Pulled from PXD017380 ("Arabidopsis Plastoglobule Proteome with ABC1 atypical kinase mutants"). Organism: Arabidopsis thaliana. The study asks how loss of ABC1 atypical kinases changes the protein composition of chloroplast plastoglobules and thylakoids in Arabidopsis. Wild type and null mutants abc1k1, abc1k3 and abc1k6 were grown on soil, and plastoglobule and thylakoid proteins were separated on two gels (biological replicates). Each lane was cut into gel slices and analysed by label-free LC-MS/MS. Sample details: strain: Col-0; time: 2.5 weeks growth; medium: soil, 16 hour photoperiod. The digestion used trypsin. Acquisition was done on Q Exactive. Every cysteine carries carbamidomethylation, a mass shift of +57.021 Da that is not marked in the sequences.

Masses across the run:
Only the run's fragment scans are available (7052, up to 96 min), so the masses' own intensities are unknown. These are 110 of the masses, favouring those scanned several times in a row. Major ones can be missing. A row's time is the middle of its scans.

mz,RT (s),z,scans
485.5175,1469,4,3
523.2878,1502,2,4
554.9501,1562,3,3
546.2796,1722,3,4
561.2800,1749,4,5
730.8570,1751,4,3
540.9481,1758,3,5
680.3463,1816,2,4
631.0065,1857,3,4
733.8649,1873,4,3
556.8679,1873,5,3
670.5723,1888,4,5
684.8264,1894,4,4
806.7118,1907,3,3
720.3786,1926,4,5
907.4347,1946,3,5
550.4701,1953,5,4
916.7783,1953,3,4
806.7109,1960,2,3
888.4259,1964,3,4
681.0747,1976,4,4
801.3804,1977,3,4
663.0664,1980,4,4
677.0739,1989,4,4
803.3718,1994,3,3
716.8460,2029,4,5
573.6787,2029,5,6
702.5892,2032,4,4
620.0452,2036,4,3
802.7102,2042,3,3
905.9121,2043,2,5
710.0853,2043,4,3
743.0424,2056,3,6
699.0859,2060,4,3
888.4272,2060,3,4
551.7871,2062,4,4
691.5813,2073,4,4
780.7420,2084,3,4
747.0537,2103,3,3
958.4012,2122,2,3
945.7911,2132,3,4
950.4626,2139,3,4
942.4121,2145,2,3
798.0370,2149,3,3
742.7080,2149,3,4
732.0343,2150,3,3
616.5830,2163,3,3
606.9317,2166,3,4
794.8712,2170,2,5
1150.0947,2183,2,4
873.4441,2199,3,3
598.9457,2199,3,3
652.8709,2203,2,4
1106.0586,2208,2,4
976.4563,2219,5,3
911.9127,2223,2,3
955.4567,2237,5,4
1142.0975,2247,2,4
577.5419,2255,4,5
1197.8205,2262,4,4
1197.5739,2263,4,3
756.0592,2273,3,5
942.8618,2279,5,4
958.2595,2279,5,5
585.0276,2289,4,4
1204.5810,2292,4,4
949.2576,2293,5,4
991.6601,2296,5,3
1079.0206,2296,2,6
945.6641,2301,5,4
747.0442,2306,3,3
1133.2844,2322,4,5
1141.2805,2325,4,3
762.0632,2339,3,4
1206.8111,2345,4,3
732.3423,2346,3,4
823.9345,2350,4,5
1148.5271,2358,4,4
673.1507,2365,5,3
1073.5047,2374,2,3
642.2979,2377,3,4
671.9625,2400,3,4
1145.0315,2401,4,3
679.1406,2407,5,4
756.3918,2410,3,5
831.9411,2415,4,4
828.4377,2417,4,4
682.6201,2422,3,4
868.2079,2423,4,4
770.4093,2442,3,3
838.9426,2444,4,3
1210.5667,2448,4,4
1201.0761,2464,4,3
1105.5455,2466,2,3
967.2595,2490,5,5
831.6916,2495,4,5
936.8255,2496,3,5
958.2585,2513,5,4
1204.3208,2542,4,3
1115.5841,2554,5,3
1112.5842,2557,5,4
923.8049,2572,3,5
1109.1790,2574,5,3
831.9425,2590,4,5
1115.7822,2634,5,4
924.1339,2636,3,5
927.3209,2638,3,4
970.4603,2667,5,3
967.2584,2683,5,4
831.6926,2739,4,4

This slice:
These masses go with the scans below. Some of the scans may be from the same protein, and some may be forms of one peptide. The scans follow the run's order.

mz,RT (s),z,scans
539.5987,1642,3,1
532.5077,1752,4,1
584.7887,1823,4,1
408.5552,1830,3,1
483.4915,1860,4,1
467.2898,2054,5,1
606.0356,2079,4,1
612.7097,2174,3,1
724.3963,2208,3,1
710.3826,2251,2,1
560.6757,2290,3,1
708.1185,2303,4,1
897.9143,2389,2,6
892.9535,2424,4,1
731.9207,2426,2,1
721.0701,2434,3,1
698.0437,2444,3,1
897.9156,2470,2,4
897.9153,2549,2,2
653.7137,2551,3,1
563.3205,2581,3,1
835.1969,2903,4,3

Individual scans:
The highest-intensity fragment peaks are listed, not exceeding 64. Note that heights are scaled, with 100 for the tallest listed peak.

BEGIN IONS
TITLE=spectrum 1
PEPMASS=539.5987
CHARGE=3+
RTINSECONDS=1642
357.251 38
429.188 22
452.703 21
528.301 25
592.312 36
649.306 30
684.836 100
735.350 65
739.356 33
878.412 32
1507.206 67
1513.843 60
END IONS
Peak annotations: 684.84 = y11++ | 735.35 = y12++ | 739.36 = y5 | 878.41 = b8 | 649.31 = y10++
Hits:
* FTADLSDKFCKER	good, 90%
Source protein: 6-phosphogluconolactonase 3, chloroplastic (PGL3, Q84WW2)

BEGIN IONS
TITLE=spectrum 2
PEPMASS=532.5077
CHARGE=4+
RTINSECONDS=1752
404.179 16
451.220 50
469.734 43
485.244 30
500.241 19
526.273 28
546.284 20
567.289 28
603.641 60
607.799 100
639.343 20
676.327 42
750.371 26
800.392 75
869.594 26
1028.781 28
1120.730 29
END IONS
Peak annotations: 607.80 = y10++ | 800.39 = y13++ | 451.22 = y11+++ | 469.73 = y8++ | 676.33 = y11++ | 526.27 = y9++ | 500.24 = y12+++
Hits:
* DGQQVTFHYIGYNESGRR	good, 90%
Source protein: Peptidyl-prolyl cis-trans isomerase FKBP20-2, chloroplastic (FKBP20-2, Q0WRJ7)

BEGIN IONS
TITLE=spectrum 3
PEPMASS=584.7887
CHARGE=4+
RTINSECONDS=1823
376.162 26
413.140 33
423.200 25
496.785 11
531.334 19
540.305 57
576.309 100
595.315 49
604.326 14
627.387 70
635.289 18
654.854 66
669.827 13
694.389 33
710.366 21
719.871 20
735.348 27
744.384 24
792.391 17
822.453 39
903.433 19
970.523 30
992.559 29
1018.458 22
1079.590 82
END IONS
Peak annotations: 1079.59 = y9 | 654.85 = y11++ | 540.31 = y9++ | 595.32 = y10-H2O++ | 822.45 = y6 | 694.39 = y5 | 992.56 = y8 | 423.20 = b3 | 710.37 = y12-H2O++ | 531.33 = y4 | 635.29 = b5 | 604.33 = y10++ | 496.79 = y8++
Hits:
* MKYPDYTETQSGLQYKDLR	firm, 99%
Source protein: Peptidyl-prolyl cis-trans isomerase FKBP19, chloroplastic (FKBP19, Q9LYR5)

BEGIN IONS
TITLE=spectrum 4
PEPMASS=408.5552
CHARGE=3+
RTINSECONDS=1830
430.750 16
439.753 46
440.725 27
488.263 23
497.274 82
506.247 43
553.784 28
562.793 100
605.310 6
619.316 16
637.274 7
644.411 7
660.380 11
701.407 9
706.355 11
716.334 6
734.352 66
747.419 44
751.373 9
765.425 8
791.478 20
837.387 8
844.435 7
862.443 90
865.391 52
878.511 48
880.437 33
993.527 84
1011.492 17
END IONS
Peak annotations: 562.79 = y9++ | 993.53 = y8 | 497.27 = y8++ | 878.51 = y7 | 439.75 = y7++ | 553.78 = y9-H2O++ | 488.26 = y8-H2O++ | 791.48 = y6 | 430.75 = y7-H2O++ | 644.41 = y5
Hits:
* VMDSFRVEKI	firm, 99%
Source protein: PsbP domain-containing protein 1, chloroplastic (PPD1, O23403)

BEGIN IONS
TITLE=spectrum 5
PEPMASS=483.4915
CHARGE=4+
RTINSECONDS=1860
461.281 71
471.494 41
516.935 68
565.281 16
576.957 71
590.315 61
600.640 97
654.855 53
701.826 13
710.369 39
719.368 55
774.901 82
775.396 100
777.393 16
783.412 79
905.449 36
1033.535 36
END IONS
Peak annotations: 775.40 = y13-NH3++ M+1 | 600.64 = y15+++ | 774.90 = y13-NH3++ | 783.41 = y13++ | 576.96 = y14+++ | 461.28 = y5 | 590.32 = y6 | 719.37 = y12++ | 654.86 = y11++ | 710.37 = y12-H2O++ | 905.45 = y8 | 1033.54 = y9
Hits:
* MAYQEKFKEWESAGVK	firm, 99%
Source protein: F9L1.8 protein (FNRL, Q9XI55)

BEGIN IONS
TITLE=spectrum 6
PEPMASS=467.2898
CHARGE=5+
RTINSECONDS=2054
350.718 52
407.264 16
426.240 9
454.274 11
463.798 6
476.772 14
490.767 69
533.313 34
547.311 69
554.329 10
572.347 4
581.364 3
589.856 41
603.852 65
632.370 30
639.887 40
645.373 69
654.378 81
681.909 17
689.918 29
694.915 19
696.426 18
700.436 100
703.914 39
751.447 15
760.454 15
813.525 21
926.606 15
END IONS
Peak annotations: 700.44 = y6 | 654.38 = b12++ | 645.37 = b12-H2O++ | 490.77 = b9++ | 547.31 = b10++ | 603.85 = b11++ | 350.72 = y6++ | 703.91 = b13++ | 813.53 = y7 | 694.92 = b13-H2O++ | 407.26 = y7++ | 760.45 = b14++ | 751.45 = b14-H2O++ | 926.61 = y8 | 554.33 = internal-PQSLK | 426.24 = b8++ | 463.80 = y8++
Hits:
* GALRAERPELLTVILPQSLKK	good, 90%
Source protein: hypothetical protein (AN1_LOCUS16367, A0A654FJC0)

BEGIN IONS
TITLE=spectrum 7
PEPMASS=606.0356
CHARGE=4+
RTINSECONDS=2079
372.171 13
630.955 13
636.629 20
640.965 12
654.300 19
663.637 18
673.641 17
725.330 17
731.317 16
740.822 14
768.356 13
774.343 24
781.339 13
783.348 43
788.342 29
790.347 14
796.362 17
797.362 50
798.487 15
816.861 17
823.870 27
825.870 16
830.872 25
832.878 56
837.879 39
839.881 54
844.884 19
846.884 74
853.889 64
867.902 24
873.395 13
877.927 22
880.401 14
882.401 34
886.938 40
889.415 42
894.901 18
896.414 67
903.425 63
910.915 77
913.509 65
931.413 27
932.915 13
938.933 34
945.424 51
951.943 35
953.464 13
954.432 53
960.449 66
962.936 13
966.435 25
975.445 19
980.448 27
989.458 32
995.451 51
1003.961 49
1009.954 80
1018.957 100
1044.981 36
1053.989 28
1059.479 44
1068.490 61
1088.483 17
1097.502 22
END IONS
Peak annotations: no ion series assigned
Hits: unidentified

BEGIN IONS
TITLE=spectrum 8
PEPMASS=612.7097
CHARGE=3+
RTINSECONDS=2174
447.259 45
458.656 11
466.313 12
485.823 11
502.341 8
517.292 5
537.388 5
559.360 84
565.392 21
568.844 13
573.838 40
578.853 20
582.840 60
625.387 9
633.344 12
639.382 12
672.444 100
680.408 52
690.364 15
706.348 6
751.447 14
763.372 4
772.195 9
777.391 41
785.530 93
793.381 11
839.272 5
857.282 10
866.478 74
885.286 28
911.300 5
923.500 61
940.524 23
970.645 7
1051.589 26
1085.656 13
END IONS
Peak annotations: 672.44 = y6 | 785.53 = y7 | 559.36 = y5 | 866.48 = b8 | 923.50 = b9 | 582.84 = b11++ | 680.41 = b6 | 573.84 = b11-H2O++ | 1051.59 = b10 | 565.39 = b5 | 578.85 = y11++ | 751.45 = b7 | 1085.66 = y10 | 466.31 = b4 | 639.38 = b12++ | 485.82 = y9++ | 502.34 = y4 | 970.65 = y9 | 537.39 = a5 | 517.29 = b10-H2O++
Hits:
* RLPVVDADGKLIGILTR	firm, 99%
Source protein: CBS domain-containing protein CBSX2, chloroplastic (CBSX2, Q9C5D0)

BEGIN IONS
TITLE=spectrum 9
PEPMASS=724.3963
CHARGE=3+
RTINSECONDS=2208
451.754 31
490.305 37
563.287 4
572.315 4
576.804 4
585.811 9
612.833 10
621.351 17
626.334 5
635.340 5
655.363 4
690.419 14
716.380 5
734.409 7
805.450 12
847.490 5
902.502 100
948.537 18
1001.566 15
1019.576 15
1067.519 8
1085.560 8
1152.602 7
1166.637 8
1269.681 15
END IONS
Peak annotations: 902.50 = y8 | 490.31 = y4 | 451.75 = y8++ | 1269.68 = b11 | 1001.57 = y9 | 690.42 = y6 | 805.45 = y7 | 585.81 = b10++ | 1152.60 = b10-H2O | 635.34 = b11++ | 626.33 = b11-H2O++ | 655.36 = b6 | 576.80 = b10-H2O++
Hits:
* IALGHYKNWSVPDSLPFVK	good, 90%
Source protein: Glutathione S-transferase DHAR3, chloroplastic (DHAR3, Q8LE52)

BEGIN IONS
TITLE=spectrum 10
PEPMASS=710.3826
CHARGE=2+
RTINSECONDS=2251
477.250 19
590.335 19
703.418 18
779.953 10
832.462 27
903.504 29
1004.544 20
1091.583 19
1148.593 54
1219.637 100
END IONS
Peak annotations: 1219.64 = y12 | 1148.59 = y11 | 903.50 = y8 | 832.46 = y7 | 1004.54 = y9 | 477.25 = y4 | 1091.58 = y10 | 590.34 = y5 | 703.42 = y6
Hits:
* SIAGSTAEILCGLK	firm, 99%
Source protein: F9L1.8 protein (FNRL, Q9XI55)

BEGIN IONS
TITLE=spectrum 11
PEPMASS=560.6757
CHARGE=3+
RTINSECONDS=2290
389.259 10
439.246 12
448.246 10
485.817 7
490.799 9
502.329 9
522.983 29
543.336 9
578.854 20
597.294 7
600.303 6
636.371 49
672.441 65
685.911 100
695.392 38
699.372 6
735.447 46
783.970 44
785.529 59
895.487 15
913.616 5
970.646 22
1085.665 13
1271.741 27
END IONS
Relative to scan 8, the neutral mass is about 156.10 Da lighter. Shared peaks include scan 8's y4, y6, y7, y9, y9++, y10 and y11++. Moved by the same mass: that scan's b10 to 895.49 (b9 here).
Peak annotations: 685.91 = y13++ | 672.44 = y6 | 785.53 = y7 | 636.37 = y12++ | 735.45 = y14++ | 783.97 = y15++ | 522.98 = y15+++ | 1271.74 = y12 | 970.65 = y9 | 578.85 = y11++ | 895.49 = b9 | 1085.67 = y10 | 439.25 = b9-H2O++ | 448.25 = b9++ | 543.34 = y10++ | 502.33 = y4 | 485.82 = y9++ | 913.62 = y8
Hits:
* LPVVDADGKLIGILTR	firm, 99%
Source protein: CBS domain-containing protein CBSX2, chloroplastic (CBSX2, Q9C5D0)

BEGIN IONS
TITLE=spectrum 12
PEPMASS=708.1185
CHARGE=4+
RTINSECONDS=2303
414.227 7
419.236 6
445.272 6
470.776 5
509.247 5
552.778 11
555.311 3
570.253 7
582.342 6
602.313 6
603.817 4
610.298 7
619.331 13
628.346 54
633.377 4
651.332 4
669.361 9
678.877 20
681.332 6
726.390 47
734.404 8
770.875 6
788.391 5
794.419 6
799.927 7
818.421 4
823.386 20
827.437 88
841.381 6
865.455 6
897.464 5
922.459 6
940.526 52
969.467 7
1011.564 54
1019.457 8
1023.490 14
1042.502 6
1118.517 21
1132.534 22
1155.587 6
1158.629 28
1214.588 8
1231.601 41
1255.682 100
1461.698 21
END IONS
Peak annotations: 1255.68 = y12 | 827.44 = y8 | 1011.56 = y10 | 628.35 = y12++ | 940.53 = y9 | 726.39 = y7 | 1231.60 = b10 | 1158.63 = y11 | 1132.53 = b9 | 678.88 = y13++ | 619.33 = y12-H2O++ | 669.36 = y6 | 1214.59 = b10-NH3 | 799.93 = y15++ | 969.47 = b8 | 414.23 = y8++ | 841.38 = b7 | 445.27 = y4 | 419.24 = y12+++ | 582.34 = y5
Hits:
* IGDQTYYKYVLETPFALTGSHNLAK	firm, 99%
Source protein: PsbP domain-containing protein 6, chloroplastic (PPD6, Q9LXX5)

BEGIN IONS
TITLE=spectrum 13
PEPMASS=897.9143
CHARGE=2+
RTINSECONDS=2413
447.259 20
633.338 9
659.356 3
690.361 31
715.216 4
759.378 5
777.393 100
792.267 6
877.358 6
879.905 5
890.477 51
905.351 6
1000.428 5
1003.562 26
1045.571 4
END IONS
Peak annotations: no ion series assigned
Hits: no confident match

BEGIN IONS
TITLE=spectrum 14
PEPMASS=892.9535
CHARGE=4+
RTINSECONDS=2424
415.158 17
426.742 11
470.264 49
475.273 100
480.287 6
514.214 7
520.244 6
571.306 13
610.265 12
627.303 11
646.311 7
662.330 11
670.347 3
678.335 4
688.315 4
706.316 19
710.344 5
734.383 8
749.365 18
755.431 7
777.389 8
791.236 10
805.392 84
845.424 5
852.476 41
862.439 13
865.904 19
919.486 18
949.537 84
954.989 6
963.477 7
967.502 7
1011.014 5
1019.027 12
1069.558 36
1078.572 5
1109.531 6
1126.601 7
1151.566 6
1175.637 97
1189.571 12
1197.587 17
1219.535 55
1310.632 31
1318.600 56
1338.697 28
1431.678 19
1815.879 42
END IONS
Peak annotations: 475.27 = y9++ | 1175.64 = y11 | 949.54 = y9 | 805.39 = b6 | 1318.60 = b11 | 1219.54 = b10 | 470.26 = y4 | 852.48 = y8 | 1069.56 = y19++ | 1310.63 = b22++ | 1338.70 = y12 | 1431.68 = b12 | 706.32 = b5 | 919.49 = y16++ | 1197.59 = b20++ | 571.31 = y5 | 610.27 = b10++ | 1019.03 = y18++ | 426.74 = y8++ | 627.30 = internal-PDSDVI | 777.39 = a6 | 755.43 = y7 | 514.21 = internal-PDSDV | 520.24 = b4 | 954.99 = y17++ | 1078.57 = y10 | 688.32 = b5-H2O
Hits:
* FDEKWVPDSDVITQALEEKYPEPPLATPPEK	firm, 99%
Source protein: Glutathione S-transferase DHAR3, chloroplastic (DHAR3, Q8LE52)

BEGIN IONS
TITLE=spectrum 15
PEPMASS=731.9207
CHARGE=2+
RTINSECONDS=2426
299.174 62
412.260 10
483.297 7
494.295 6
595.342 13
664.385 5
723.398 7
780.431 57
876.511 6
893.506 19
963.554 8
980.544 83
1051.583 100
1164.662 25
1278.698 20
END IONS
Peak annotations: 1051.58 = y9 | 980.54 = y8 | 299.17 = b3 | 1164.66 = y10 | 412.26 = b4 | 723.40 = prec-NH3++ | 483.30 = b5
Hits:
* NAILAIM(ox)SIYKLP	fair, 70%
Source protein: Coatomer subunit beta-1 (At4g31480, Q9SV21) (or a close relative), if the peptide is right

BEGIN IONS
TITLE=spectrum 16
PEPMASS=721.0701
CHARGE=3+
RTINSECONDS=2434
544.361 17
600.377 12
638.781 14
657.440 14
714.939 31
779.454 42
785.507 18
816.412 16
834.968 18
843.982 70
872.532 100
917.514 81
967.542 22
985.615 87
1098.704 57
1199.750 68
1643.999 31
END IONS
Peak annotations: 872.53 = y7 | 985.62 = y8 | 917.51 = y15++ | 843.98 = y14++ | 1199.75 = y10 | 1098.70 = y9 | 779.45 = y13++ | 714.94 = y12++ | 785.51 = y6 | 834.97 = y14-H2O++ | 544.36 = y4 | 657.44 = y5 | 600.38 = y10++
Hits:
* EVVFEETQTLLSQIQLKR	firm, 99%
Source protein: Adenylate kinase 5, chloroplastic (At5g35170, Q8VYL1)

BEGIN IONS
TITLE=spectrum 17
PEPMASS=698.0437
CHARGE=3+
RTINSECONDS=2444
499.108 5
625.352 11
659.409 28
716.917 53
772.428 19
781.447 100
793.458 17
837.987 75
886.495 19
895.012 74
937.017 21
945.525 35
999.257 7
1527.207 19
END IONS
Peak annotations: 781.45 = y13++ | 837.99 = y14++ | 895.01 = y15++ | 716.92 = y12++ | 945.53 = y16++ | 659.41 = y11++ | 937.02 = y16-NH3++ | 886.50 = y15-NH3++ | 772.43 = y13-H2O++ | 793.46 = y6
Hits:
* DSTNLEDAARLLLETKFR	good, 90%
Source protein: CBS domain-containing protein CBSX2, chloroplastic (CBSX2, Q9C5D0)

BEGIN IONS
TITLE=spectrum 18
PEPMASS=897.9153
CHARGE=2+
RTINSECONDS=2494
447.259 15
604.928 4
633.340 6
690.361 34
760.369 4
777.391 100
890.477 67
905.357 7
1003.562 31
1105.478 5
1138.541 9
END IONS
Peak annotations: no ion series assigned
Hits: none found

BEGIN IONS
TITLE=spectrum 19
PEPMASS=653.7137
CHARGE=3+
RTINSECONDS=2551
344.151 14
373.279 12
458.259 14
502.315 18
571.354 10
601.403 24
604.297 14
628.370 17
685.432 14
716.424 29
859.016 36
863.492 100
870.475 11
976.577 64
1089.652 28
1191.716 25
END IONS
Peak annotations: 863.49 = y7 | 976.58 = y8 | 859.02 = y15++ | 716.42 = y6 | 1089.65 = y9 | 601.40 = y5 | 373.28 = y3 | 870.48 = b8
Hits:
* NQGLIDKTLLFDVELLK	firm, 99%
Source protein: Peptidyl-prolyl cis-trans isomerase FKBP19, chloroplastic (FKBP19, Q9LYR5)

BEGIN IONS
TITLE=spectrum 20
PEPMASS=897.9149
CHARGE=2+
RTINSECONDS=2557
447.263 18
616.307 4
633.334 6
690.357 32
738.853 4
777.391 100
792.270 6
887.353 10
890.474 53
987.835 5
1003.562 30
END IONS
Peak annotations: no ion series assigned
Hits: no peptide assigned

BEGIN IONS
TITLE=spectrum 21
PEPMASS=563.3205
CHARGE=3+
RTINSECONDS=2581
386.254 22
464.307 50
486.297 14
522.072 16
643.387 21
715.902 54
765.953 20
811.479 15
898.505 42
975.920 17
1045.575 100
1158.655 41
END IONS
Peak annotations: 1045.58 = y9 | 715.90 = y13++ | 898.51 = y8 | 1158.66 = y10 | 643.39 = b7 | 811.48 = y7
Hits:
* ASVGSKIFSTFVGFLK	good, 90%
Source protein: Glutathione S-transferase DHAR3, chloroplastic (DHAR3, Q8LE52)

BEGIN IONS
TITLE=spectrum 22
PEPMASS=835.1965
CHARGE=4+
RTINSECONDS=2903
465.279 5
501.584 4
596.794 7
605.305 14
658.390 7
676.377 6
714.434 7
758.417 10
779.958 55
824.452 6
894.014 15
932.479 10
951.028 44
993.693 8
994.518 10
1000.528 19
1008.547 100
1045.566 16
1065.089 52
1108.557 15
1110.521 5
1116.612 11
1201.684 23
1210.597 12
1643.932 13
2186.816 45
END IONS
Peak annotations: no ion series assigned
Hits: no reliable match

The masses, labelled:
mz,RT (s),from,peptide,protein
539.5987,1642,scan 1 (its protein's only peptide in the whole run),FTADLSDKFCKER,PGL3 (rests on one peptide)
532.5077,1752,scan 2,DGQQVTFHYIGYNESGRR,FKBP20-2
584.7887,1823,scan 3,MKYPDYTETQSGLQYKDLR,FKBP19
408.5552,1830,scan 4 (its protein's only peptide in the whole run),VMDSFRVEKI,PPD1 (rests on one peptide)
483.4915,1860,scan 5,MAYQEKFKEWESAGVK,FNRL
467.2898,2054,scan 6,GALRAERPELLTVILPQSLKK,hypothetical protein (A0A654FJC0)
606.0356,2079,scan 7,not assigned,-
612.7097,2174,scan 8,RLPVVDADGKLIGILTR,CBSX2
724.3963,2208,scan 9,IALGHYKNWSVPDSLPFVK,DHAR3
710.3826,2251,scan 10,SIAGSTAEILCGLK,FNRL
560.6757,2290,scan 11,LPVVDADGKLIGILTR,CBSX2
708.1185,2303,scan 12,IGDQTYYKYVLETPFALTGSHNLAK,PPD6
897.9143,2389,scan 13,not assigned,-
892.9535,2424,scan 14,FDEKWVPDSDVITQALEEKYPEPPLATPPEK,DHAR3
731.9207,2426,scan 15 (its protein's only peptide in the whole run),NAILAIM(ox)SIYKLP (uncertain),"At4g31480 (or a close relative), if the peptide is right (rests on one peptide)"
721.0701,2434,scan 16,EVVFEETQTLLSQIQLKR,At5g35170
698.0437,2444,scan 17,DSTNLEDAARLLLETKFR,CBSX2
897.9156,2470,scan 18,not assigned,-
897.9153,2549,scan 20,not assigned,-
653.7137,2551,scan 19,NQGLIDKTLLFDVELLK,FKBP19
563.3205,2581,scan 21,ASVGSKIFSTFVGFLK,DHAR3
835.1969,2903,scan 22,not assigned,-

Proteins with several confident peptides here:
- Scans 3 and 19: 2 peptides of Peptidyl-prolyl cis-trans isomerase FKBP19, chloroplastic (FKBP19, Q9LYR5). These scans cover residues 107-125 and 236-252 of its 256 residues.
- Scans 5 and 10: 2 peptides of F9L1.8 protein (FNRL, Q9XI55). These scans cover residues 131-144 and 213-228 of its 295 residues.
- Scans 8, 11 and 17: 3 peptides of CBS domain-containing protein CBSX2, chloroplastic (CBSX2, Q9C5D0). These scans cover residues 186-220 of its 238 residues.
- Scans 9, 14 and 21: 3 peptides of Glutathione S-transferase DHAR3, chloroplastic (DHAR3, Q8LE52). These scans cover residues 111-157 and 208-226 of its 258 residues.